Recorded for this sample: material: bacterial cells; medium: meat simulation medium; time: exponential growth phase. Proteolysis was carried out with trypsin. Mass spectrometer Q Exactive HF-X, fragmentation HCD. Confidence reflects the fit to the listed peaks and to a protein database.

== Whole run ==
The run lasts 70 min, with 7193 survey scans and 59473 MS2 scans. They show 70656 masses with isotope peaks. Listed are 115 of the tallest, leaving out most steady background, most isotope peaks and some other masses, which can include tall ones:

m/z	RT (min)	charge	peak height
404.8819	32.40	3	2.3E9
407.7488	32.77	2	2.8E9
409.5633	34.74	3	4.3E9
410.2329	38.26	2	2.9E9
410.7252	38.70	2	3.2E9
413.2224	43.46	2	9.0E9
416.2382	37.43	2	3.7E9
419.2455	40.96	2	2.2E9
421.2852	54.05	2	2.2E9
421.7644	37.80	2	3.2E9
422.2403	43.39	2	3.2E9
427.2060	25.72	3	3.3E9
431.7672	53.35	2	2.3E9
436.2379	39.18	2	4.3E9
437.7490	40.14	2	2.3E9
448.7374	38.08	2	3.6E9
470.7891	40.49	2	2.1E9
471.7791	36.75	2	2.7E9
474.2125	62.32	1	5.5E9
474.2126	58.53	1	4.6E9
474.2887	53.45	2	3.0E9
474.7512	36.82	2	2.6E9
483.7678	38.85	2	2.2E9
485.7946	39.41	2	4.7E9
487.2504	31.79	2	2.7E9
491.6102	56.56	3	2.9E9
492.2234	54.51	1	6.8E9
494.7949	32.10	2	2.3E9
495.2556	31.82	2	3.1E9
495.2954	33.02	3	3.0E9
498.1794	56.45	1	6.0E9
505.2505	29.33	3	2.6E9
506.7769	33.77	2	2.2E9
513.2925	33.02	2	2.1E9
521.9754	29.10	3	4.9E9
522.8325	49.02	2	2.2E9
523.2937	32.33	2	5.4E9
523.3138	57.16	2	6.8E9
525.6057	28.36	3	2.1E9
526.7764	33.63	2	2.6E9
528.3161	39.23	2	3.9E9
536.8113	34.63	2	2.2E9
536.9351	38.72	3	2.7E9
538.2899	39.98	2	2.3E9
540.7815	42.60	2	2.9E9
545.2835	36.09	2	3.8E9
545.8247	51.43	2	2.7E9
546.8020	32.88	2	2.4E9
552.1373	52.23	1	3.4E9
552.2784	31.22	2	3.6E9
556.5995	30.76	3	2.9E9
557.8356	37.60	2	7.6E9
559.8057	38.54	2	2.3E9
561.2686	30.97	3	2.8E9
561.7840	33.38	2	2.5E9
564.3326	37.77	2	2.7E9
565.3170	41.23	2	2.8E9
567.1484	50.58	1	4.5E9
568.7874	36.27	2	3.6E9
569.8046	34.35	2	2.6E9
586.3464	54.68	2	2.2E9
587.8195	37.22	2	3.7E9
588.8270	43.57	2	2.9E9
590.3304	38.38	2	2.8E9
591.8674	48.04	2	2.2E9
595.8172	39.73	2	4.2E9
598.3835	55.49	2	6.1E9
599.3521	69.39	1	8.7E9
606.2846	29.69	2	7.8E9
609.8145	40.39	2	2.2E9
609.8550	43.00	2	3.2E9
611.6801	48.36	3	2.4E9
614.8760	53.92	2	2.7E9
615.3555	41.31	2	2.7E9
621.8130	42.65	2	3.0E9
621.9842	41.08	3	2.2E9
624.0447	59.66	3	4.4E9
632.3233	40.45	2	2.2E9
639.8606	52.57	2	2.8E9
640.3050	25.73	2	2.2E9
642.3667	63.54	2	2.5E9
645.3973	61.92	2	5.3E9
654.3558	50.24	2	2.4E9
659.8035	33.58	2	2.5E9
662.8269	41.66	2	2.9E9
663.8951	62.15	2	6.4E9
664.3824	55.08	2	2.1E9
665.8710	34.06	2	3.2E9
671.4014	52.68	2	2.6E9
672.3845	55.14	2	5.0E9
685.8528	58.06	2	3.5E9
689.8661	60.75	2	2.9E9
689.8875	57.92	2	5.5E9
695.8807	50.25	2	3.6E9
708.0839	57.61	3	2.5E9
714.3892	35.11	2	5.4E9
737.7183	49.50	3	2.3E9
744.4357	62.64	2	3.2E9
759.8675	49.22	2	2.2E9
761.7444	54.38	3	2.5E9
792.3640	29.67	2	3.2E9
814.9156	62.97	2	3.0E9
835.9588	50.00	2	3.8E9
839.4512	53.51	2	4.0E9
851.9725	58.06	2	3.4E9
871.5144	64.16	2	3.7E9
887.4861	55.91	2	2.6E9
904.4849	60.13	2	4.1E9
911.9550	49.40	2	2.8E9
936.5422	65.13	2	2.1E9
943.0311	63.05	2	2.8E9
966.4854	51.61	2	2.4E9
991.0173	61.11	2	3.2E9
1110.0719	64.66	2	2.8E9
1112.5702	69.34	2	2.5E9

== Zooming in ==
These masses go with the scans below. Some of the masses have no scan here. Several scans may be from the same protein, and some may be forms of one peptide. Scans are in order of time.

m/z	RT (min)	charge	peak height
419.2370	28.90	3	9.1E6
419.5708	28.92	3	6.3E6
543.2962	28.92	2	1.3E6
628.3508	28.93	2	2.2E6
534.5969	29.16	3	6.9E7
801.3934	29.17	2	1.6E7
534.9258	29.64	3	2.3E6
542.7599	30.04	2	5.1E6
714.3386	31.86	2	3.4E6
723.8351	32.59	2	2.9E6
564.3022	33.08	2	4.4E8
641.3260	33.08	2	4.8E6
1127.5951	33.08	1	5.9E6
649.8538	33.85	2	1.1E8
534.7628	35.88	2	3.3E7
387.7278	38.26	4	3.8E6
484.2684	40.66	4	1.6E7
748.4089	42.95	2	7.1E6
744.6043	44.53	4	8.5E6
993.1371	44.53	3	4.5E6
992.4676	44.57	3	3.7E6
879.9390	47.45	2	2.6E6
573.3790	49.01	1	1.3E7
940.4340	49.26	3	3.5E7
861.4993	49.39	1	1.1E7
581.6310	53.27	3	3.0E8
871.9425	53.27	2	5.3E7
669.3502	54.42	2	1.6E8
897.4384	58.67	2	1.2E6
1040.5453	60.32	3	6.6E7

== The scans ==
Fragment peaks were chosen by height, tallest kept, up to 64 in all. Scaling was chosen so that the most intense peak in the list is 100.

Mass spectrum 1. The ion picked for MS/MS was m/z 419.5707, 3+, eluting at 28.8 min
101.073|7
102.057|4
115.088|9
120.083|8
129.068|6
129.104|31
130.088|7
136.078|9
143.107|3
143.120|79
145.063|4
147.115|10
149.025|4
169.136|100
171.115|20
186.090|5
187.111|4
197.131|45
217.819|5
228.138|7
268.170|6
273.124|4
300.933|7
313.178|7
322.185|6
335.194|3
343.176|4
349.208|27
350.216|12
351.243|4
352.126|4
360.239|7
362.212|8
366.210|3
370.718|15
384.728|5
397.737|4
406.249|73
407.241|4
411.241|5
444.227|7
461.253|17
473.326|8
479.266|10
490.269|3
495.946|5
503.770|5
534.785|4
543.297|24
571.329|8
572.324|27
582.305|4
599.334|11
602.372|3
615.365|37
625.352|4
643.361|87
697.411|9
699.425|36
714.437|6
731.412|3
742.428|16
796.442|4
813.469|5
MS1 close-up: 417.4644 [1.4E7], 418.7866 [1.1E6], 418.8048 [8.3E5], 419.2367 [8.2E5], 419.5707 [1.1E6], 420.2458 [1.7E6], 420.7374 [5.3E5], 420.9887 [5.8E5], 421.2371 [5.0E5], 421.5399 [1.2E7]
Possible identities:
* GLGAGSNPEIGRK with an M+1 precursor (0.99)
Source protein: Cell division protein FtsZ (ftsZ, A0AAW8R9A9)
Matched peaks: imm. E = 102.057 | y1-H2O = 129.104 | y1-NH3 = 130.088 | a2 = 143.120 | y1 = 147.115 | b2 = 171.115 | int GAG = 186.090 | b3 = 228.138 | int GAGS = 273.124 | y6²⁺ = 350.216 | y3 = 360.239 | y7²⁺ = 407.241 | y4 = 473.326 | y9²⁺ = 479.266 | y11-NH3²⁺ = 534.785 | y11²⁺ = 543.297 | y5 = 602.372 | y6 = 699.425 | y7-NH3 = 796.442 | y7 = 813.469

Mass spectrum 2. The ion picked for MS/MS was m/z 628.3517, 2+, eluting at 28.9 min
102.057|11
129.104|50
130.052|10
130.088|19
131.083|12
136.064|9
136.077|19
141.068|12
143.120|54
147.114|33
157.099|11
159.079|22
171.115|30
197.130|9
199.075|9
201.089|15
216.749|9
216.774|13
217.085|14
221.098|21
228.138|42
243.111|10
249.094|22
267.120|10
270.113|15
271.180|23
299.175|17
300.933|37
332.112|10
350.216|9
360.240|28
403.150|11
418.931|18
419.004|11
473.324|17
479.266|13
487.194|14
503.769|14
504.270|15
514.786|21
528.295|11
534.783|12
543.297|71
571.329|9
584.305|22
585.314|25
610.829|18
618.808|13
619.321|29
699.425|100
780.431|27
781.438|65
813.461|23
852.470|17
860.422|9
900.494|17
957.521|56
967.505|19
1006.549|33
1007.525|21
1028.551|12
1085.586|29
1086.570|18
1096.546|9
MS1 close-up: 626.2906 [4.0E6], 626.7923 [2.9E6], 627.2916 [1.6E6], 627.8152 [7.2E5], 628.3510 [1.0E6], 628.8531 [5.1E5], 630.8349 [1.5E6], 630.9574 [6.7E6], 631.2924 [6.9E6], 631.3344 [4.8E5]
Possible identities:
* GLGAGSNPEIGRK (0.99)
Source protein: Cell division protein FtsZ (ftsZ, A0AAW8R9A9)
Matched peaks: imm. E = 102.057 | y1-H2O = 129.104 | y1-NH3 = 130.088 | a2 = 143.120 | y1 = 147.114 | b2 = 171.115 | b3 = 228.138 | a4 = 271.180 | b4 = 299.175 | y6²⁺ = 350.216 | y3 = 360.240 | y4 = 473.324 | y9²⁺ = 479.266 | y10²⁺ = 514.786 | y11-NH3²⁺ = 534.783 | y11²⁺ = 543.297 | y6 = 699.425 | y7 = 813.461 | y8 = 900.494 | y9 = 957.521 | y10 = 1028.551 | y11 = 1085.586

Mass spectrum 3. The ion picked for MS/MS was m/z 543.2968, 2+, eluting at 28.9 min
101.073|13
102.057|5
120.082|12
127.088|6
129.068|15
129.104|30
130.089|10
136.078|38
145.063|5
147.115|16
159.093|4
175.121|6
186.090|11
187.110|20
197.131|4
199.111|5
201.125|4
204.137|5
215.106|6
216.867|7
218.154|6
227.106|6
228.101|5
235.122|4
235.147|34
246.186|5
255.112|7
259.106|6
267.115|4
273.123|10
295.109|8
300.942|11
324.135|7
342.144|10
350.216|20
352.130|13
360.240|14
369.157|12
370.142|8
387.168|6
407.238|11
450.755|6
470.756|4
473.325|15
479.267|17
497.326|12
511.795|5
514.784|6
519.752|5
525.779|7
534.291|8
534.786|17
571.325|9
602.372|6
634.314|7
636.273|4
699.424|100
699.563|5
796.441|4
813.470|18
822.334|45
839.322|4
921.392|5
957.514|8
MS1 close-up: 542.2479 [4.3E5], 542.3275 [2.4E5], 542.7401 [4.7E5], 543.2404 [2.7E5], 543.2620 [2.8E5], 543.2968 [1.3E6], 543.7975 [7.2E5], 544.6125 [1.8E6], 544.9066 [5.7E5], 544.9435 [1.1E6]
Against scan 2, the neutral mass is about 170.11 Da lighter. The two peak together, so the shorter may have broken off the longer in the ion source. Recurring here: that scan's y1, y3, y4, y6, y6²⁺, y7, y9²⁺ and y10²⁺. Moved by the same mass: scan 2's b4 to 129.068 (b2 here).
Possible identities:
* GAGSNPEIGRK (0.99)
Source protein: Cell division protein FtsZ (ftsZ, A0AAW8R9A9)
Matched peaks: a2 = 101.073 | imm. E = 102.057 | b2 = 129.068 | y1-H2O = 129.104 | y1-NH3 = 130.089 | int GS = 145.063 | y1 = 147.115 | b3 = 186.090 | int PE-CO = 199.111 | int PE = 227.106 | b4-H2O = 255.112 | int GSN = 259.106 | b4 = 273.123 | y6²⁺ = 350.216 | y3 = 360.240 | b5-H2O = 369.157 | b5-NH3 = 370.142 | b5 = 387.168 | y7²⁺ = 407.238 | y8²⁺ = 450.755 | y9-NH3²⁺ = 470.756 | y4 = 473.325 | y9²⁺ = 479.267 | y10²⁺ = 514.784 | parent-H2O²⁺ = 534.291 | parent-NH3²⁺ = 534.786 | y5 = 602.372 | y6 = 699.424 | y7-NH3 = 796.441 | y7 = 813.470

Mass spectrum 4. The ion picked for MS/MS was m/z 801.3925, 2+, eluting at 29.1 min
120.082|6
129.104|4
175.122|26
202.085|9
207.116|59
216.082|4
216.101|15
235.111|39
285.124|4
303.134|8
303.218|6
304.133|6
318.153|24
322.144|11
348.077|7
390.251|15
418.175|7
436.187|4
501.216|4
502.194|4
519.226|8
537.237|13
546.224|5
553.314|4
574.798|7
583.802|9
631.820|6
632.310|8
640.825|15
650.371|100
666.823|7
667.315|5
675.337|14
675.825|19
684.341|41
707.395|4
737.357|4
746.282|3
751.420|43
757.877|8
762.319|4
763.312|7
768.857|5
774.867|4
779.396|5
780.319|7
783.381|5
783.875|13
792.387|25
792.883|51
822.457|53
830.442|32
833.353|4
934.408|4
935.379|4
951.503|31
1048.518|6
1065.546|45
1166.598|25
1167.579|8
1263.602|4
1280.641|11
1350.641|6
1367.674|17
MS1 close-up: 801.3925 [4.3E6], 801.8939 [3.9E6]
Possible identities:
* SFSNTNEATPYSKR (0.99)
Source protein: Cell division protein FtsZ (ftsZ, A0AAW8R9A9)
Matched peaks: imm. F = 120.082 | y1 = 175.122 | int SN = 202.085 | a2 = 207.116 | int NT = 216.101 | b2 = 235.111 | int SNT-H2O = 285.124 | int SNT = 303.134 | y2 = 303.218 | b3-H2O = 304.133 | b3 = 322.144 | y3 = 390.251 | b4-H2O = 418.175 | b4 = 436.187 | b5-H2O = 519.226 | b5 = 537.237 | y4 = 553.314 | y10-H2O²⁺ = 574.798 | y10²⁺ = 583.802 | y11-H2O²⁺ = 631.820 | y11-NH3²⁺ = 632.310 | y11²⁺ = 640.825 | y5 = 650.371 | y12-H2O²⁺ = 675.337 | y12-NH3²⁺ = 675.825 | y12²⁺ = 684.341 | y6 = 751.420 | y13²⁺ = 757.877 | b7-H2O = 762.319 | b7 = 780.319 | parent-H2O²⁺ = 792.387 | parent-NH3²⁺ = 792.883 | y7 = 822.457 | b8-H2O = 833.353 | b9-H2O = 934.408 | b9-NH3 = 935.379 | y8 = 951.503 | y9-NH3 = 1048.518 | y9 = 1065.546 | y10 = 1166.598 | y11 = 1280.641 | y12-NH3 = 1350.641 | y12 = 1367.674

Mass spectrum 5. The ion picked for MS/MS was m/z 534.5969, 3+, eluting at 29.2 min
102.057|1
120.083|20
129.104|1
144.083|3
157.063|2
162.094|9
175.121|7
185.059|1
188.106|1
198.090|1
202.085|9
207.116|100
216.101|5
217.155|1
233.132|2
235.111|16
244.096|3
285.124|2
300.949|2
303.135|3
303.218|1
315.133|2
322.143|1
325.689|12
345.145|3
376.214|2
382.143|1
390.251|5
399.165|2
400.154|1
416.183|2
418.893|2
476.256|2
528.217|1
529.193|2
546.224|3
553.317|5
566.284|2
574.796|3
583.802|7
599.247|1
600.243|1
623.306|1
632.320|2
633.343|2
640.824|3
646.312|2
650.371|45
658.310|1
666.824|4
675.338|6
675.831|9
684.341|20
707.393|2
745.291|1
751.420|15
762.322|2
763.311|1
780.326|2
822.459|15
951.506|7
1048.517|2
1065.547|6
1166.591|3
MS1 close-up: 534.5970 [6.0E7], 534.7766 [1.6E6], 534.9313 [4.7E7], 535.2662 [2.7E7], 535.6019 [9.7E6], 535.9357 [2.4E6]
Same neutral mass as scan 4, in a different charge state and at about the same time. Recurring here: that scan's y6, y7, y8, y9, y10, y10²⁺, y11²⁺ and y12²⁺.
Possible identities:
* SFSNTNEATPYSKR (0.99)
Source protein: Cell division protein FtsZ (ftsZ, A0AAW8R9A9)
Matched peaks: imm. E = 102.057 | imm. F = 120.083 | y1 = 175.121 | int NT-CO = 188.106 | int NT-H2O = 198.090 | int SN = 202.085 | a2 = 207.116 | int NT = 216.101 | b2 = 235.111 | int NE = 244.096 | int SNT-H2O = 285.124 | int SNT = 303.135 | y2 = 303.218 | int NEA = 315.133 | b3 = 322.143 | y5²⁺ = 325.689 | int TNE = 345.145 | y6²⁺ = 376.214 | y3 = 390.251 | int TNEA = 416.183 | y8²⁺ = 476.256 | y4 = 553.317 | y10-H2O²⁺ = 574.796 | y10²⁺ = 583.802 | y5-NH3 = 633.343 | y11²⁺ = 640.824 | y5 = 650.371 | y12-H2O²⁺ = 675.338 | y12-NH3²⁺ = 675.831 | y12²⁺ = 684.341 | y6 = 751.420 | b7-H2O = 762.322 | b7 = 780.326 | y7 = 822.459 | y8 = 951.506 | y9-NH3 = 1048.517 | y9 = 1065.547 | y10 = 1166.591

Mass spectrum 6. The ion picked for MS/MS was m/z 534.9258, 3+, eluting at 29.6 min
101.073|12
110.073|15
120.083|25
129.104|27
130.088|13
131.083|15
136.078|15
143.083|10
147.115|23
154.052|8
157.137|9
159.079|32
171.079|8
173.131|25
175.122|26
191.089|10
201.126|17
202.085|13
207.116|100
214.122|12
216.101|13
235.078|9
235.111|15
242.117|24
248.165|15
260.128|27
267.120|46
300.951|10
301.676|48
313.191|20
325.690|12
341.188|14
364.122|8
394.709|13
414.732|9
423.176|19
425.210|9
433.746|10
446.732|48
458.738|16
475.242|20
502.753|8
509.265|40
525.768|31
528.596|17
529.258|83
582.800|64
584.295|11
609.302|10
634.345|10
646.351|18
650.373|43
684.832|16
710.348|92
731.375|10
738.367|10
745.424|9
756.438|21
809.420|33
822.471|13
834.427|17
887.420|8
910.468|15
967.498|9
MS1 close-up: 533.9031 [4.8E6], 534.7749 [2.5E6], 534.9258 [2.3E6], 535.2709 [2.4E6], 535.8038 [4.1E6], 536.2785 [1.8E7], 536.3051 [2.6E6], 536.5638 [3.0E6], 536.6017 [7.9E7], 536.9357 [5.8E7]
Possible identities:
* SFSNTN(deam)EATPYSKR (0.50)
* other (0.50)
Source protein: Cell division protein FtsZ (ftsZ, A0AAW8R9A9), if the peptide is right
Matched peaks: imm. F = 120.083 | imm. Y = 136.078 | y1 = 175.122 | a2 = 207.116 | b2 = 235.111 | y5²⁺ = 325.690 | y10²⁺ = 584.295 | y5 = 650.373 | y12²⁺ = 684.832

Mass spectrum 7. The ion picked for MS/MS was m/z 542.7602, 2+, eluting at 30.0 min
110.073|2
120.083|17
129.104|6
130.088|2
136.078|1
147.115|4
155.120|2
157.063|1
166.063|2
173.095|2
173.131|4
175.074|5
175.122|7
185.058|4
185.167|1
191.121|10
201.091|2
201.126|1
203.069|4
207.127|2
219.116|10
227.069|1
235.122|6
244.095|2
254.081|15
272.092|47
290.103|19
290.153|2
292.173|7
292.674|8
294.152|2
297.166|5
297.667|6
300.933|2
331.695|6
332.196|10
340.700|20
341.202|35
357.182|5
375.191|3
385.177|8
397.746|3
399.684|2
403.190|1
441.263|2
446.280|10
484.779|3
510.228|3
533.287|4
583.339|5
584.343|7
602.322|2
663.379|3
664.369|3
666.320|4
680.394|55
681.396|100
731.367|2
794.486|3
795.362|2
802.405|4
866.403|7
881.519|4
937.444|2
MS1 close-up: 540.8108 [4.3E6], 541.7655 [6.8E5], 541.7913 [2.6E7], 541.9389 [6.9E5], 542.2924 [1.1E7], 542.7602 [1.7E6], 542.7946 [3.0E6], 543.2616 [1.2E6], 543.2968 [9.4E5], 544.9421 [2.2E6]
Possible identities:
* FAAEGVSEM(ox)K (0.90)
Source protein: Cell division protein FtsZ (ftsZ, A0AAW8R9A9)
Matched peaks: imm. F = 120.083 | y1-H2O = 129.104 | y1-NH3 = 130.088 | y1 = 147.115 | a2 = 191.121 | b2 = 219.116 | b3 = 290.153 | y2 = 294.152 | y4 = 510.228 | y6-CH4SO = 602.322 | y6 = 666.320 | y7-CH4SO = 731.367 | y7 = 795.362 | y8-CH4SO = 802.405 | y8 = 866.403 | y9 = 937.444

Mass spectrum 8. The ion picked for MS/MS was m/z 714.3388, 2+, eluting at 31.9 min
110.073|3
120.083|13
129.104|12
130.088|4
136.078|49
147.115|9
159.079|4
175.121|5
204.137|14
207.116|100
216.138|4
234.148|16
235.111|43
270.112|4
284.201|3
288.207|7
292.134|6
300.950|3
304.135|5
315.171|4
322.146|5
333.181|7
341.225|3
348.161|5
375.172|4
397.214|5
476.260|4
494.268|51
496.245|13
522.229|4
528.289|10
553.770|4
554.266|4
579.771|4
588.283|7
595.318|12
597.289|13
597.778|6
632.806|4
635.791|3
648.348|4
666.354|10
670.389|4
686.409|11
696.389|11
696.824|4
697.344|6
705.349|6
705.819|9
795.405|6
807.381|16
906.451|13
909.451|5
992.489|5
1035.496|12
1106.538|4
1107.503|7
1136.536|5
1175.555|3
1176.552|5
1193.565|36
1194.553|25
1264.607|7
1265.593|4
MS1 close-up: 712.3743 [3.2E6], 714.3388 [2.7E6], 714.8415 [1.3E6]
Relative to scan 5, this peptide measures about 174.11 Da lighter. The peaks in common include scan 5's b2 and b3. Shifted by that mass, divided by the ion's charge: that scan's y10 to 992.489 (y9 here), y11²⁺ to 553.770 (y10²⁺ here), y12²⁺ to 597.289 (y11²⁺ here).
Possible identities:
* SFSNT(-h2o)NEATPYSK (0.90)
Source protein: Cell division protein FtsZ (ftsZ, A0AAW8R9A9)
Matched peaks: imm. F = 120.083 | y1-H2O = 129.104 | y1-NH3 = 130.088 | imm. Y = 136.078 | y1 = 147.115 | a2 = 207.116 | y2-H2O = 216.138 | y2 = 234.148 | b2 = 235.111 | b3-H2O = 304.135 | b3 = 322.146 | int PYS = 348.161 | y3 = 397.214 | y4-H2O = 476.260 | y4 = 494.268 | y10²⁺ = 553.770 | y11-H2O²⁺ = 588.283 | y5 = 595.318 | y11²⁺ = 597.289 | y6-H2O = 648.348 | y6 = 666.354 | parent-NH3²⁺ = 705.819 | y7 = 795.405 | y8 = 909.451 | y9 = 992.489 | y10 = 1106.538 | y11-H2O = 1175.555 | y11 = 1193.565

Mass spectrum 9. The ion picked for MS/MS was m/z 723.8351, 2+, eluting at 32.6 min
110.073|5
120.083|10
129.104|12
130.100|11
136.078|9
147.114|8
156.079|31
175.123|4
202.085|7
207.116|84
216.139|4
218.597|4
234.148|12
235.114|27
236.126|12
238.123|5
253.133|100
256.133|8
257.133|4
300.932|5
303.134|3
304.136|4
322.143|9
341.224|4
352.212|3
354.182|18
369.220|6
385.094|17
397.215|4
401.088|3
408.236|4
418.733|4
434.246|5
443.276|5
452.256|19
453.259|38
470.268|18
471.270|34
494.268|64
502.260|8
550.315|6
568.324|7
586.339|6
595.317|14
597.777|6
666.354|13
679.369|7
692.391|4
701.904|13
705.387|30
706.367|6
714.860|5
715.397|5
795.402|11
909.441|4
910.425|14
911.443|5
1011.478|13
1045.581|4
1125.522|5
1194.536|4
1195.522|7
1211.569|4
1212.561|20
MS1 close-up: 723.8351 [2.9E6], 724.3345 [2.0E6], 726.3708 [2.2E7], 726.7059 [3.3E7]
Compared with scan 8, this peptide measures about 18.99 Da heavier. The peaks in common include that scan's b3, y1, y2, y3, y4, y5, y6 and y7. Moved by the same mass: that scan's y9 to 1011.478, y10 to 1125.522, y11 to 1212.561.
Possible identities:
* SFSNTN(deam)EATPYSK (0.98)
Source protein: Cell division protein FtsZ (ftsZ, A0AAW8R9A9)
Matched peaks: imm. F = 120.083 | y1-H2O = 129.104 | imm. Y = 136.078 | y1 = 147.114 | a2 = 207.116 | y2-H2O = 216.139 | y2 = 234.148 | b2 = 235.114 | int SNT = 303.134 | b3-H2O = 304.136 | b3 = 322.143 | y3 = 397.215 | y4 = 494.268 | y5 = 595.317 | y11-H2O²⁺ = 597.777 | y6 = 666.354 | y7 = 795.402 | y8 = 910.425 | y9 = 1011.478 | y10 = 1125.522 | y11-H2O = 1194.536 | y11-NH3 = 1195.522 | y11 = 1212.561

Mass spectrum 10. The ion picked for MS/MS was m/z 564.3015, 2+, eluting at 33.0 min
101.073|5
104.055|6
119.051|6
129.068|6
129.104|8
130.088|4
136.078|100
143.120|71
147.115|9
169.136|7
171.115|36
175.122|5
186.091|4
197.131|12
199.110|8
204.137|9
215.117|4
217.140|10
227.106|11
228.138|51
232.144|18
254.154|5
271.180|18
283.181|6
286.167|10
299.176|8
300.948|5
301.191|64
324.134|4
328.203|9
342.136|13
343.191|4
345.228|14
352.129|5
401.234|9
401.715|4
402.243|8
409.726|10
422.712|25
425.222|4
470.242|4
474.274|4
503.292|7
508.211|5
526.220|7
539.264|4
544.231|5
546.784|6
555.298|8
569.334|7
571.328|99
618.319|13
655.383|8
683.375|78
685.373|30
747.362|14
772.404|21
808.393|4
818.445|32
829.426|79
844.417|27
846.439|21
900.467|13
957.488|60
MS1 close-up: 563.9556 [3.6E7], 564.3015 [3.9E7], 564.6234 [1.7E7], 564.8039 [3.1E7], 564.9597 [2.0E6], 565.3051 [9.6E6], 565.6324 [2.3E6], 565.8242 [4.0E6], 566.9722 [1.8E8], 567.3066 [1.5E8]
Relative to scan 2, the neutral mass is about 128.10 Da lighter. The peaks in common include scan 2's b2, b3 and b4. Shifted by that mass: scan 2's y3 to 232.144 (y2 here), y4 to 345.228 (y3 here), y6 to 571.328 (y5 here), y7 to 685.373 (y6 here), y8 to 772.404 (y7 here).
Possible identities:
* GLGAGSNPEIGR (0.99)
Source protein: Cell division protein FtsZ (ftsZ, A0AAW8R9A9)
Matched peaks: int GA-CO = 101.073 | int GA = 129.068 | a2 = 143.120 | b2 = 171.115 | y1 = 175.122 | int GAG = 186.091 | int PE-CO = 199.110 | y2-NH3 = 215.117 | int PE = 227.106 | b3 = 228.138 | y2 = 232.144 | a4 = 271.180 | b4 = 299.176 | y3-NH3 = 328.203 | y6²⁺ = 343.191 | y3 = 345.228 | b6-H2O = 425.222 | y10-H2O²⁺ = 470.242 | y4 = 474.274 | b7-H2O = 539.264 | parent-H2O²⁺ = 555.298 | y5 = 571.328 | y6 = 685.373 | y7 = 772.404 | y8 = 829.426 | y9 = 900.467 | y10 = 957.488
Looks chimeric with: MIRPANYPEDTTPGK/3 at m/z 563.96, with y1 = 147.115 | y2 = 204.137 | y3 = 301.191 | y4 = 402.243 | y5 = 503.292 | b5 = 569.334 | y6 = 618.319 | b6 = 683.375 | y7 = 747.362 | y8 = 844.417 | b7 = 846.439

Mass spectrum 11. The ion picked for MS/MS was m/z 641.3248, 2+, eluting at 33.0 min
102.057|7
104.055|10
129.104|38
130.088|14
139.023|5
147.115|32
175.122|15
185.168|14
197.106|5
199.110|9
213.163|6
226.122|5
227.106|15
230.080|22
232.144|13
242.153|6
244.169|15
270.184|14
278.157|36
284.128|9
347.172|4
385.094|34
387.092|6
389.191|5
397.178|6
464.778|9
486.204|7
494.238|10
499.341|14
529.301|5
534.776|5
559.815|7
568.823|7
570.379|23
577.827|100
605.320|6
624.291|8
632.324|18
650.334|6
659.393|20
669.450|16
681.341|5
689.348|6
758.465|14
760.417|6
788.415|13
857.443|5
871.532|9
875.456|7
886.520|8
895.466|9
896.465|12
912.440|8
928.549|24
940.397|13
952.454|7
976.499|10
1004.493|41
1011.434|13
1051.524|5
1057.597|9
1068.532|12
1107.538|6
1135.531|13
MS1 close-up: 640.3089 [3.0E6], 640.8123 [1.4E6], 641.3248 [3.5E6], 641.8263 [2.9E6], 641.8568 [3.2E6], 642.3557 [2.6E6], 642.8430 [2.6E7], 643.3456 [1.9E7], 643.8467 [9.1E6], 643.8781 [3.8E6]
Possible identities:
* GRFAAEGVSEMK (0.90)
Source protein: Cell division protein FtsZ (ftsZ, A0AAW8R9A9)
Matched peaks: imm. E = 102.057 | imm. M = 104.055 | y1-H2O = 129.104 | y1-NH3 = 130.088 | y1 = 147.115 | b2-NH3 = 197.106 | y2 = 278.157 | y3-H2O = 389.191 | b10-NH3²⁺ = 494.238 | b6 = 632.324 | b7 = 689.348 | a8 = 760.417 | b8 = 788.415 | b9-H2O = 857.443 | b9 = 875.456 | a10 = 976.499 | b10 = 1004.493 | a11 = 1107.538 | b11 = 1135.531
Looks chimeric with: GAPEGWVSPVKR/2 at m/z 641.86, with y1 = 175.122 | b3 = 226.122 | y4 = 499.341 | y7 = 871.532 | y8 = 928.549 | y9 = 1057.597

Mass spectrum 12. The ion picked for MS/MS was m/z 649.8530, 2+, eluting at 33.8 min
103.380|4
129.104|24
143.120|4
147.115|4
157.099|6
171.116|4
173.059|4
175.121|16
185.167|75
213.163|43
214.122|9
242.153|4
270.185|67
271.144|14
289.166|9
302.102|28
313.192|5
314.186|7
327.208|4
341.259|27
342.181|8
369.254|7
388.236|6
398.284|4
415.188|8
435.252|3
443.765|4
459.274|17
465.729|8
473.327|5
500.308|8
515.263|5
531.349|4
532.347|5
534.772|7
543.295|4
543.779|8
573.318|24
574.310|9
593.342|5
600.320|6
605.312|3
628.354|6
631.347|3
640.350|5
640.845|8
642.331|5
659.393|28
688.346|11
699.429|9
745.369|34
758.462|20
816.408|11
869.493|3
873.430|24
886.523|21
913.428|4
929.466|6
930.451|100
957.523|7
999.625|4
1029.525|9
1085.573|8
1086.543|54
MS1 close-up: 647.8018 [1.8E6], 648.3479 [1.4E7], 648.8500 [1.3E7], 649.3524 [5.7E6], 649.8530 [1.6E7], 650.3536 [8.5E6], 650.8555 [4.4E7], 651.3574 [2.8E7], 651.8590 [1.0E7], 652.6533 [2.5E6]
Possible identities:
* VIGVGGAGN(deam)NAVNR (0.80)
* VIGVGGAGNN(deam)AVNR (0.20)
The peaks do not settle the modification site.
Source protein: Cell division protein FtsZ (ftsZ, A0AAW8R9A9)
Matched peaks under the best match: int GV-CO = 129.104 | int IG-CO = 143.120 | int GV = 157.099 | int IG = 171.116 | int GN(deam) = 173.059 | y1 = 175.121 | a2 = 185.167 | b2 = 213.163 | int VN = 214.122 | b3 = 270.185 | int GVGG = 271.144 | y2 = 289.166 | int IGVG = 327.208 | a4 = 341.259 | b4 = 369.254 | y3 = 388.236 | y4 = 459.274 | y10²⁺ = 465.729 | y11²⁺ = 515.263 | y12²⁺ = 543.779 | y5 = 573.318 | y13²⁺ = 600.320 | parent-H2O²⁺ = 640.845 | y6 = 688.346 | y7 = 745.369 | y8 = 816.408 | y9 = 873.430 | y10-NH3 = 913.428 | y10 = 930.451 | y11 = 1029.525 | y12 = 1086.543

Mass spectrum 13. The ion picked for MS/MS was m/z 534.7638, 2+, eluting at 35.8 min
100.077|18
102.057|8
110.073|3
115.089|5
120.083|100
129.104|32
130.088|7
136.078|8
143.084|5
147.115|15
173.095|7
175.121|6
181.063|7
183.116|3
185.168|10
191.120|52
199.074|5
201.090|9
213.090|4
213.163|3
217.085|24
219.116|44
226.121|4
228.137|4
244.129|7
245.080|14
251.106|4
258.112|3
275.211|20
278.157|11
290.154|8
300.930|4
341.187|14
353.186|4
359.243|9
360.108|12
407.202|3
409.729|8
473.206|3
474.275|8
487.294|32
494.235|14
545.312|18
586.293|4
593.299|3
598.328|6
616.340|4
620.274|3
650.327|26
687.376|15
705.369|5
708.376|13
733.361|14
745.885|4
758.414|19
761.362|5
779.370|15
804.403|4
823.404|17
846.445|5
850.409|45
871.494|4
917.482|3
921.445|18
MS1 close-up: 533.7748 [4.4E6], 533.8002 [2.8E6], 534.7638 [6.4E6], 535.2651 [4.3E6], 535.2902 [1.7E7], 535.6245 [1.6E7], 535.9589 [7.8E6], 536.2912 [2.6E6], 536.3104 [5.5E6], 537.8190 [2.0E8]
Relative to scan 7, this peptide measures about 15.99 Da lighter. The peaks in common include that scan's b2, b3 and y1. Moved by the same mass: that scan's y2 to 278.157, y4 to 494.235, y6 to 650.327, y7 to 779.370, y8 to 850.409.
Possible identities:
* FAAEGVSEMK (0.99)
Source protein: Cell division protein FtsZ (ftsZ, A0AAW8R9A9)
Matched peaks: imm. E = 102.057 | int AA-CO = 115.089 | imm. F = 120.083 | y1-H2O = 129.104 | y1-NH3 = 130.088 | int AA = 143.084 | y1 = 147.115 | int AE-CO = 173.095 | a2 = 191.120 | int SE-H2O = 199.074 | int AE = 201.090 | int SE = 217.085 | b2 = 219.116 | int AEG = 258.112 | y2 = 278.157 | b3 = 290.154 | y3 = 407.202 | y4 = 494.235 | y5 = 593.299 | y6 = 650.327 | y7-H2O = 761.362 | y7 = 779.370 | y8 = 850.409 | y9 = 921.445

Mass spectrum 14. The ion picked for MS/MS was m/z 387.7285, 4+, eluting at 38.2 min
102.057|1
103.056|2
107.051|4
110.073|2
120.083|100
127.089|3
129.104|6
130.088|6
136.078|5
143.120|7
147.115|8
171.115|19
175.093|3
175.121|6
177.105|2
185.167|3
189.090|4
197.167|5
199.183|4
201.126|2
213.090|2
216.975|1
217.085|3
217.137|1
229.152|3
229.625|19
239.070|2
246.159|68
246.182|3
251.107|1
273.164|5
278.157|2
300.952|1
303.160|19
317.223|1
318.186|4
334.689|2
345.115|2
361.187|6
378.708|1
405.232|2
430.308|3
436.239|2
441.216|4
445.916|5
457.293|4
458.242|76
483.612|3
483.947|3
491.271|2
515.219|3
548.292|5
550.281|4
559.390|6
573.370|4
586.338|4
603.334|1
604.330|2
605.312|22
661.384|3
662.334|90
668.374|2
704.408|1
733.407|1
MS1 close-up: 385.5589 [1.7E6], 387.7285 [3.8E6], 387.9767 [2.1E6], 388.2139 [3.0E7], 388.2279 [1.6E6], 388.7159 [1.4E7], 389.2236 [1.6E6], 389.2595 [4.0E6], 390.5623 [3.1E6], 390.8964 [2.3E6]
Possible identities:
* VITRPFTFEGPKR (0.70)
* other (0.30)
Source protein: Cell division protein FtsZ (ftsZ, A0AAW8R9A9), if the peptide is right
Matched peaks: imm. E = 102.057 | imm. F = 120.083 | y1 = 175.121 | a2 = 185.167 | y4²⁺ = 229.152 | y11⁴⁺ = 334.689 | y11³⁺ = 445.916 | y4 = 457.293 | y12³⁺ = 483.612 | y12³⁺ iso1 = 483.947 | y8²⁺ = 491.271 | y5 = 586.338 | y11²⁺ = 668.374 | y6 = 733.407

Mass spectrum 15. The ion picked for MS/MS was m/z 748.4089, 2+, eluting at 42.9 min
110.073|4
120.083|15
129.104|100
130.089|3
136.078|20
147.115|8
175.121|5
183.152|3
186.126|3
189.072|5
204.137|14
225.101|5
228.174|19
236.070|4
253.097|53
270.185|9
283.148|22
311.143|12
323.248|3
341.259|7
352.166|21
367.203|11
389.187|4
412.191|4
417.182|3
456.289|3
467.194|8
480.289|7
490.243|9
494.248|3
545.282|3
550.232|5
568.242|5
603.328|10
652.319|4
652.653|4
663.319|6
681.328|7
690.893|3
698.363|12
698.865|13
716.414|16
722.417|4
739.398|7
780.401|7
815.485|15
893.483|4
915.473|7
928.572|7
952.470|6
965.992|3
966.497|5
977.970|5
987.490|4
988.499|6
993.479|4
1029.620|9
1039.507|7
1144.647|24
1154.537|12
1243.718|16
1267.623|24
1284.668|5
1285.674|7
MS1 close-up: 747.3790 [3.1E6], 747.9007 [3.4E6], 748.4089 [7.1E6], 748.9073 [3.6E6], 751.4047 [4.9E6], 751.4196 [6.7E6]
Possible identities:
* DHVDTLVIISNNR (0.99)
Source protein: Cell division protein FtsZ (ftsZ, A0AAW8R9A9)
Matched peaks: imm. H = 110.073 | y1 = 175.121 | a2 = 225.101 | b2 = 253.097 | b3 = 352.166 | b4 = 467.194 | y4 = 490.243 | b5-H2O = 550.232 | b5 = 568.242 | y5 = 603.328 | b6-H2O = 663.319 | b6 = 681.328 | y12²⁺ = 690.893 | y6 = 716.414 | parent-H2O²⁺ = 739.398 | b7 = 780.401 | y7 = 815.485 | b8 = 893.483 | y8 = 928.572 | y9 = 1029.620 | y10 = 1144.647 | y11 = 1243.718
Looks chimeric with: VKLDSDDLELYGK/2 at m/z 747.90, with y1 = 147.115 | y2 = 204.137 | b2 = 228.174 | b3 = 341.259 | y3 = 367.203 | b4 = 456.289 | y4 = 480.289 | y6 = 722.417 | y8 = 952.470 | y9 = 1039.507 | y10 = 1154.537 | y11 = 1267.623

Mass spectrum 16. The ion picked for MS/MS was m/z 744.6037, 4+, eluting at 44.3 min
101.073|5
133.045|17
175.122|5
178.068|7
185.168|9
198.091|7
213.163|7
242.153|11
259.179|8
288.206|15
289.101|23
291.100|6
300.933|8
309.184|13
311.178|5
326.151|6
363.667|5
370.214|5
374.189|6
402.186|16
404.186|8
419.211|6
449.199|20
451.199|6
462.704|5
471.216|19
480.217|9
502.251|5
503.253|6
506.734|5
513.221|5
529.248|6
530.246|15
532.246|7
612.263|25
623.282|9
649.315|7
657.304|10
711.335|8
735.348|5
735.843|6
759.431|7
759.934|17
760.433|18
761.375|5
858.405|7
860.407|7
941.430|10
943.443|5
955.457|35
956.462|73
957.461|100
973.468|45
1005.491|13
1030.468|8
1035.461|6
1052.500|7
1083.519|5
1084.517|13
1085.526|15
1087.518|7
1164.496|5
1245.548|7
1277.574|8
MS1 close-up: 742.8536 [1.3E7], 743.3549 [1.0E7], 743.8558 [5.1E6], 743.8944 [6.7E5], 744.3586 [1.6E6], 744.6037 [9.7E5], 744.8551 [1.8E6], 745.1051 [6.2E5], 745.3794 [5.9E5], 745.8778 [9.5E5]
Possible identities:
* RNEEQSQSAPASNQAEKDPFGDWDIR (0.90)
Source protein: Cell division protein FtsZ (ftsZ, A0AAW8R9A9)
Matched peaks: imm. Q = 101.073 | y1 = 175.122 | y2 = 288.206 | b6-H2O²⁺ = 363.667 | b8-H2O²⁺ = 471.216 | b8²⁺ = 480.217 | y8²⁺ = 503.253 | b9-H2O²⁺ = 506.734 | b4 = 529.248 | y17³⁺ = 649.315 | b5 = 657.304 | y17²⁺ = 973.468 | y8 = 1005.491 | b9 = 1030.468 | y19²⁺ = 1052.500

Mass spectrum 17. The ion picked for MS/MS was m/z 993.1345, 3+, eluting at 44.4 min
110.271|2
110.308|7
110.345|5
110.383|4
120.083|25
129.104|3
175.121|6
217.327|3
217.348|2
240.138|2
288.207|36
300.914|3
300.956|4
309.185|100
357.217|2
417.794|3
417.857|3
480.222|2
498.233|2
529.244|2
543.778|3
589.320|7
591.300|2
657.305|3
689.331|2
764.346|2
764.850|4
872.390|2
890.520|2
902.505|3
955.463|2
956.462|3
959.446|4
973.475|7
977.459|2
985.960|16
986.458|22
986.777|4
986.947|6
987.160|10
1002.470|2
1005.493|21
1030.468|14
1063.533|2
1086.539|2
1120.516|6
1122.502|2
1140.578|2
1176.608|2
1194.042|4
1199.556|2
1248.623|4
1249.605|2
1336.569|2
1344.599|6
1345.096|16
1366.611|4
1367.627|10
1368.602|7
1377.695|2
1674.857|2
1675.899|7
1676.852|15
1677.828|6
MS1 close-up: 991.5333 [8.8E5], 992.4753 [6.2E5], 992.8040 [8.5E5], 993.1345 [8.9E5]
Possible identities:
* RNEEQSQSAPASNQAEKDPFGDWDIR with an M+2 precursor (0.90)
Source protein: Cell division protein FtsZ (ftsZ, A0AAW8R9A9)
Matched peaks: imm. F = 120.083 | y1 = 175.121 | int APA = 240.138 | y2 = 288.207 | b8²⁺ = 480.222 | b4 = 529.244 | y4 = 589.320 | b5 = 657.305 | y11²⁺ = 689.331 | b14²⁺ = 764.346 | b14²⁺ iso1 = 764.850 | b7 = 872.390 | b8 = 959.446 | y17²⁺ = 973.475 | b18-NH3²⁺ = 977.459 | b18²⁺ = 985.960 | parent-H2O³⁺ = 986.458 | parent-NH3³⁺ = 986.777 | a9 = 1002.470 | y8 = 1005.493 | b9 = 1030.468 | y9 = 1120.516 | b22²⁺ = 1194.042 | y10 = 1248.623 | b24²⁺ = 1344.599 | b24²⁺ iso1 = 1345.096

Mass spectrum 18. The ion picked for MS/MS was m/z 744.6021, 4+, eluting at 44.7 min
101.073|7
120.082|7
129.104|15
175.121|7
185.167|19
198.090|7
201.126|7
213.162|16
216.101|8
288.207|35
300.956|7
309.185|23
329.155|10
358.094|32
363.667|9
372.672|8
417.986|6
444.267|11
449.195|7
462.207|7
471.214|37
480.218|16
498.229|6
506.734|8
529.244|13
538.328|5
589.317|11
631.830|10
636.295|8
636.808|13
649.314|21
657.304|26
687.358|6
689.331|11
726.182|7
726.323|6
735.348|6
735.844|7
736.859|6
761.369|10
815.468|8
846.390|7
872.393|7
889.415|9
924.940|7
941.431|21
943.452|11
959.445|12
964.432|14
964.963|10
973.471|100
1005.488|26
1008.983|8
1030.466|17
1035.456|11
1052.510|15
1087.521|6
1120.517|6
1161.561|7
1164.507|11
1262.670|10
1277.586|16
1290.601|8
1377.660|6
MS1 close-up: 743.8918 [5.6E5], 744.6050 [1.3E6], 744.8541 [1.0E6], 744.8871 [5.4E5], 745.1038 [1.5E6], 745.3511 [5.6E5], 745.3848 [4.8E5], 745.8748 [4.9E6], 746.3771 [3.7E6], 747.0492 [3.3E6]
The same precursor as scan 16 and at about the same time. Recurring here: scan 16's b8²⁺, b9, y1, y2, y8, y17²⁺, y17³⁺ and y19²⁺.
Possible identities:
* RNEEQSQSAPASNQAEKDPFGDWDIR (0.99)
Source protein: Cell division protein FtsZ (ftsZ, A0AAW8R9A9)
Matched peaks: imm. Q = 101.073 | imm. F = 120.082 | y1 = 175.121 | int QS-H2O = 198.090 | int QS = 216.101 | y2 = 288.207 | b5²⁺ = 329.155 | b6-H2O²⁺ = 363.667 | b6²⁺ = 372.672 | b8-H2O²⁺ = 471.214 | b8²⁺ = 480.218 | b9-H2O²⁺ = 506.734 | b4 = 529.244 | y4 = 589.317 | y17³⁺ = 649.314 | b5 = 657.304 | y11²⁺ = 689.331 | b6-H2O = 726.323 | y6 = 761.369 | b7 = 872.393 | y15²⁺ = 889.415 | y16²⁺ = 924.940 | y17-NH3²⁺ = 964.963 | y17²⁺ = 973.471 | y8 = 1005.488 | y18²⁺ = 1008.983 | b9 = 1030.466 | y19²⁺ = 1052.510 | y9 = 1120.517 | y11 = 1377.660

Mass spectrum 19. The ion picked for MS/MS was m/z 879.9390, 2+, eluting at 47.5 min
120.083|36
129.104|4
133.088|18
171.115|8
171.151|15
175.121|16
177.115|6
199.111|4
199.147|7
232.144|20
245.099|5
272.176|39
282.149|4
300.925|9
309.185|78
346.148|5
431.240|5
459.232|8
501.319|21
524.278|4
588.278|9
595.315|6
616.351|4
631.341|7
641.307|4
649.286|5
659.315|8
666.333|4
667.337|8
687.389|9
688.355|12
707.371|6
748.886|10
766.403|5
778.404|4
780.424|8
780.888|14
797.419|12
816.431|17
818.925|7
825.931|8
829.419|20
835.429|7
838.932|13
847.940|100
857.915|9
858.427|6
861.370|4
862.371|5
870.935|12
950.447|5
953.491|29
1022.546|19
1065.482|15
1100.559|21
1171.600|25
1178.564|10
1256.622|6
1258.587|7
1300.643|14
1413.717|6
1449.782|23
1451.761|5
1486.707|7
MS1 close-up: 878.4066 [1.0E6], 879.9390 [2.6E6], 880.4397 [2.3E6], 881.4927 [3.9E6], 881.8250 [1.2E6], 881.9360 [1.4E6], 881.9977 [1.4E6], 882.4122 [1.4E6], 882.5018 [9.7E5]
Possible identities:
* TPM(ox)LEAFHEADNVLR (0.99)
Source protein: Cell division protein FtsZ (ftsZ, A0AAW8R9A9)
Matched peaks: imm. F = 120.083 | a2 = 171.115 | y1 = 175.121 | b2 = 199.111 | b3-CH4SO = 282.149 | b3 = 346.148 | a4 = 431.240 | b4 = 459.232 | y4 = 501.319 | b5-CH4SO = 524.278 | b5 = 588.278 | b6-CH4SO = 595.315 | y5 = 616.351 | b6-H2O = 641.307 | b6 = 659.315 | y6 = 687.389 | y12²⁺ = 707.371 | y13-CH4SO²⁺ = 748.886 | y13²⁺ = 780.888 | y14-CH4SO²⁺ = 797.419 | y7 = 816.431 | y14²⁺ = 829.419 | parent-CH4SO²⁺ = 847.940 | parent-H2O²⁺ = 870.935 | y8 = 953.491 | y9 = 1100.559 | y10 = 1171.600 | y11 = 1300.643 | y12 = 1413.717

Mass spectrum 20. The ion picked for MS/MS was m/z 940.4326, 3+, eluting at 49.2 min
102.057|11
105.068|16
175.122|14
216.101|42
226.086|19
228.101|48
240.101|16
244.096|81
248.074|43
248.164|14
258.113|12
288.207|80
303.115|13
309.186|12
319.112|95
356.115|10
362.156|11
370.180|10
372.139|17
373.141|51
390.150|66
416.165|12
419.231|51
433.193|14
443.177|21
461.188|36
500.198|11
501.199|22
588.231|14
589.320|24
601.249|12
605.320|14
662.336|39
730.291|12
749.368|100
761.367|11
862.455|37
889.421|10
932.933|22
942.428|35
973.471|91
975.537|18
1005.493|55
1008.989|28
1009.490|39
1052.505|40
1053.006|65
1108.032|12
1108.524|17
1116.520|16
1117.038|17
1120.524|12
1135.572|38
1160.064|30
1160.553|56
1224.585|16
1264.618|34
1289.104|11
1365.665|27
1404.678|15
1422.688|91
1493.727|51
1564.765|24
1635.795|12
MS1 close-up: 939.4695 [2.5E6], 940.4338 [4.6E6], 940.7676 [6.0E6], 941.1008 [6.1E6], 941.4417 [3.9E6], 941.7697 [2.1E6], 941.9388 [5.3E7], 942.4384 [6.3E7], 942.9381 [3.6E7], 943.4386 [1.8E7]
Compared with scan 18, the neutral mass is about 156.10 Da lighter. Recurring here: that scan's y4, y6, y8, y9, y15²⁺, y17²⁺, y18²⁺ and y19²⁺. Moved by the same mass: that scan's b4 to 373.141 (b3 here), b5 to 501.199 (b4 here).
Possible identities:
* NEEQSQSAPASNQAEKDPFGDWDIR (0.99)
Source protein: Cell division protein FtsZ (ftsZ, A0AAW8R9A9)
Matched peaks: imm. E = 102.057 | y1 = 175.122 | a2 = 216.101 | b2-H2O = 226.086 | b2 = 244.096 | y2 = 288.207 | b3-NH3 = 356.115 | int PASN = 370.180 | b3 = 373.141 | b4 = 501.199 | b5 = 588.231 | y4 = 589.320 | y6 = 761.367 | y15²⁺ = 889.421 | y17²⁺ = 973.471 | y8 = 1005.493 | y18²⁺ = 1008.989 | y18²⁺ iso1 = 1009.490 | y19²⁺ = 1052.505 | y19²⁺ iso1 = 1053.006 | y20-NH3²⁺ = 1108.032 | y20-NH3²⁺ iso1 = 1108.524 | y9 = 1120.524

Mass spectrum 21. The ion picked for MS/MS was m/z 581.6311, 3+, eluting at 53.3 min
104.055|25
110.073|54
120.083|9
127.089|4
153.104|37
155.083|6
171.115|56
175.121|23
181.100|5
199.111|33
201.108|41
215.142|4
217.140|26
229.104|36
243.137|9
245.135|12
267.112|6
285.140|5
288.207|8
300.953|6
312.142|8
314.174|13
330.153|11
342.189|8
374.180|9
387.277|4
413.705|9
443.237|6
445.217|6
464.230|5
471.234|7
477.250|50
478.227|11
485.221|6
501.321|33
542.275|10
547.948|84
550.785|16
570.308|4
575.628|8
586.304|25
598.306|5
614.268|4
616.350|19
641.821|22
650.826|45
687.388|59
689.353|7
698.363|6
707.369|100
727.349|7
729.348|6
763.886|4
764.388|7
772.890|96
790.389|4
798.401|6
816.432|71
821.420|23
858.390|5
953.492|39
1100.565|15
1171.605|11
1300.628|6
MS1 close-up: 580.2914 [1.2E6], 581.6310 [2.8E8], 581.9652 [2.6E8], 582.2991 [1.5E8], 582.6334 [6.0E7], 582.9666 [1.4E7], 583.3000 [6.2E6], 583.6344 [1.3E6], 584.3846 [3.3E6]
Against scan 19, the neutral mass is about 15.99 Da lighter. Recurring here: that scan's y4, y5, y6, y7, y8, y9, y10 and y12²⁺. Moved by the same mass, divided by the ion's charge: that scan's b3 to 330.153, b4 to 443.237, y13²⁺ to 772.890, y14²⁺ to 821.420.
Possible identities:
* TPMLEAFHEADNVLR (0.99)
Source protein: Cell division protein FtsZ (ftsZ, A0AAW8R9A9)
Matched peaks: imm. M = 104.055 | imm. H = 110.073 | imm. F = 120.083 | a2 = 171.115 | y1 = 175.121 | b2-H2O = 181.100 | b2 = 199.111 | int PM-CO = 201.108 | int LE-CO = 215.142 | int ML-CO = 217.140 | int PM = 229.104 | int LE = 243.137 | int ML = 245.135 | int HE = 267.112 | int FH = 285.140 | y2 = 288.207 | b3-H2O = 312.142 | int LEA = 314.174 | b3 = 330.153 | int PML = 342.189 | int MLE = 374.180 | y3 = 387.277 | b4 = 443.237 | int MLEA = 445.217 | b8²⁺ = 464.230 | int PMLE = 471.234 | y8²⁺ = 477.250 | int EAFH = 485.221 | y4 = 501.321 | y9-NH3²⁺ = 542.275 | y14³⁺ = 547.948 | y9²⁺ = 550.785 | parent-H2O³⁺ = 575.628 | y10²⁺ = 586.304 | y5 = 616.350 | y11-H2O²⁺ = 641.821 | y11²⁺ = 650.826 | y6 = 687.388 | y12-H2O²⁺ = 698.363 | y12²⁺ = 707.369 | y13-H2O²⁺ = 763.886 | y13-H2O²⁺ iso1 = 764.388 | y13²⁺ = 772.890 | b7 = 790.389 | y7 = 816.432 | y14²⁺ = 821.420 | y8 = 953.492 | y9 = 1100.565 | y10 = 1171.605

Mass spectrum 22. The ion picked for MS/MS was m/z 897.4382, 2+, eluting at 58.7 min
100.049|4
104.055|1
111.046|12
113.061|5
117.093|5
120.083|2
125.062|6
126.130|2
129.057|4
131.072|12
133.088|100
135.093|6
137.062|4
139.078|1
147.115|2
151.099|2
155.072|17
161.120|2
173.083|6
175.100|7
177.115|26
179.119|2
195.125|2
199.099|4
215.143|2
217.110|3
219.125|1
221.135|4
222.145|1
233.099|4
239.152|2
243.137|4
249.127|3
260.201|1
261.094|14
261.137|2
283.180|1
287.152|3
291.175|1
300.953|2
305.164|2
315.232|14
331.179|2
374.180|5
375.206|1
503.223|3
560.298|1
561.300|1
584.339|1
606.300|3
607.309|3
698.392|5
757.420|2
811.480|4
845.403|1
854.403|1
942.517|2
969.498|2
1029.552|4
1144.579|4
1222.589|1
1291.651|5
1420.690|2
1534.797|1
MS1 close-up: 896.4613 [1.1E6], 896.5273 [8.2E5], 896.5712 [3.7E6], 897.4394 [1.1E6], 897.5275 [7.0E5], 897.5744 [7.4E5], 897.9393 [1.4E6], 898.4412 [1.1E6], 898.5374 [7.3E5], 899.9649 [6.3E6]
Possible identities:
* MELEFDSMINN(-nh3)GAVIK (0.50)
* MELEFDSMIN(-nh3)NGAVIK (0.20)
* other (0.30)
The peaks do not settle the modification site.
Source protein: Cell division protein FtsZ (ftsZ, A0AAW8R9A9), if the peptide is right
Matched peaks under the best match: imm. M = 104.055 | imm. F = 120.083 | y1 = 147.115 | a2 = 233.099 | y2 = 260.201 | b2 = 261.094 | b3 = 374.180 | b4 = 503.223 | y7 = 698.392 | y8 = 811.480 | y9 = 942.517 | y10 = 1029.552 | y11 = 1144.579 | y12 = 1291.651 | y13 = 1420.690

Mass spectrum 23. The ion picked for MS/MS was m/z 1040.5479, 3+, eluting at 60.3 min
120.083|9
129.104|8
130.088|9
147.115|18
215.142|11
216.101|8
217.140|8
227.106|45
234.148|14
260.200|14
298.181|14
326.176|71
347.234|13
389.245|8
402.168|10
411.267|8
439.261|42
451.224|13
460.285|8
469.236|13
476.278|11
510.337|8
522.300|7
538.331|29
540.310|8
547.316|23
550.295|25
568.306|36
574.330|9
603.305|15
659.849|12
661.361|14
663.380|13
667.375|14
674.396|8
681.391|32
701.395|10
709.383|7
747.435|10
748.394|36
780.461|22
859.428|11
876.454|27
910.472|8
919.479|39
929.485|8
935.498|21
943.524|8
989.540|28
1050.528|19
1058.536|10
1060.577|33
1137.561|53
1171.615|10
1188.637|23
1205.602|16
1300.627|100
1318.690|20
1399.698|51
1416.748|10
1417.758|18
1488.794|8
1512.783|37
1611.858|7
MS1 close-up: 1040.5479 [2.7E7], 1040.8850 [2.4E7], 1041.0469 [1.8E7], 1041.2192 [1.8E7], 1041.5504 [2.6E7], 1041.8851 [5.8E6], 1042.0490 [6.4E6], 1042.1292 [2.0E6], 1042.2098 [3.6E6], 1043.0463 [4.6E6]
Possible identities:
* MIDEGVKGVEFIVANTDIQALQSSNAEIK (0.99)
Source protein: Cell division protein FtsZ (ftsZ, A0AAW8R9A9)
Matched peaks: imm. F = 120.083 | y1-H2O = 129.104 | y1-NH3 = 130.088 | y1 = 147.115 | a2 = 217.140 | y2 = 260.200 | y3 = 389.245 | int ANTD = 402.168 | y4 = 460.285 | y5 = 574.330 | b11²⁺ = 603.305 | b12²⁺ = 659.849 | y6 = 661.361 | b13²⁺ = 709.383 | y7 = 748.394 | y8-NH3 = 859.428 | y8 = 876.454 | b9 = 929.485 | y9 = 989.540 | b10 = 1058.536 | y10 = 1060.577 | y11-NH3 = 1171.615 | y11 = 1188.637 | b11 = 1205.602 | b12 = 1318.690 | y13 = 1416.748 | b13 = 1417.758 | b14 = 1488.794

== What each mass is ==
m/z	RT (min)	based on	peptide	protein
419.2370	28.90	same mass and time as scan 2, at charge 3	GLGAGSNPEIGRK	ftsZ
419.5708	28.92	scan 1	GLGAGSNPEIGRK with an M+1 precursor	ftsZ
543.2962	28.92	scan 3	GAGSNPEIGRK	ftsZ
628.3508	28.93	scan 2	GLGAGSNPEIGRK	ftsZ
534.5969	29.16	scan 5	SFSNTNEATPYSKR	ftsZ
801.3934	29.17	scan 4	SFSNTNEATPYSKR	ftsZ
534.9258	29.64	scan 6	SFSNTN(deam)EATPYSKR (only a guess)	ftsZ, if the peptide is right
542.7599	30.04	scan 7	FAAEGVSEM(ox)K	ftsZ
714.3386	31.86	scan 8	SFSNT(-h2o)NEATPYSK	ftsZ
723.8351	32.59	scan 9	SFSNTN(deam)EATPYSK	ftsZ
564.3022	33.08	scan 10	GLGAGSNPEIGR	ftsZ
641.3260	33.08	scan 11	GRFAAEGVSEMK	ftsZ
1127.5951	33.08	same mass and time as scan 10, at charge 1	GLGAGSNPEIGR	ftsZ
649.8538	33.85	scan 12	VIGVGGAGN(deam)NAVNR (site uncertain)	ftsZ
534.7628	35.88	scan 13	FAAEGVSEMK	ftsZ
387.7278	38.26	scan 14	VITRPFTFEGPKR (uncertain)	ftsZ, if the peptide is right
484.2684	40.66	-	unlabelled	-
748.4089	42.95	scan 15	DHVDTLVIISNNR	ftsZ
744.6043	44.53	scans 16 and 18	RNEEQSQSAPASNQAEKDPFGDWDIR	ftsZ
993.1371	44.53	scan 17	RNEEQSQSAPASNQAEKDPFGDWDIR with an M+2 precursor	ftsZ
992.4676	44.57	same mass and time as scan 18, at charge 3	RNEEQSQSAPASNQAEKDPFGDWDIR	ftsZ
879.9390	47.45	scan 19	TPM(ox)LEAFHEADNVLR	ftsZ
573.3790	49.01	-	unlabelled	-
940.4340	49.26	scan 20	NEEQSQSAPASNQAEKDPFGDWDIR	ftsZ
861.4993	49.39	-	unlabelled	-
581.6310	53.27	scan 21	TPMLEAFHEADNVLR	ftsZ
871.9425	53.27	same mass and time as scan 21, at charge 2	TPMLEAFHEADNVLR	ftsZ
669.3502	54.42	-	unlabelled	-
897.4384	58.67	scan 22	MELEFDSMINN(-nh3)GAVIK (uncertain)	ftsZ, if the peptide is right
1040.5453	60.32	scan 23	MIDEGVKGVEFIVANTDIQALQSSNAEIK	ftsZ

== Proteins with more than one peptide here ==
- Scans 1, 2, 3, 4, 5, 7, 8, 9, 10, 11, 12, 13, 15, 16, 17, 18, 19, 20, 21 and 23: 13 peptides of Cell division protein FtsZ (ftsZ, A0AAW8R9A9). These scans cover residues 17-59, 69-81, 145-169, 178-192 and 333-371 of its 423 residues. Scans 6, 14 and 22 may belong here too.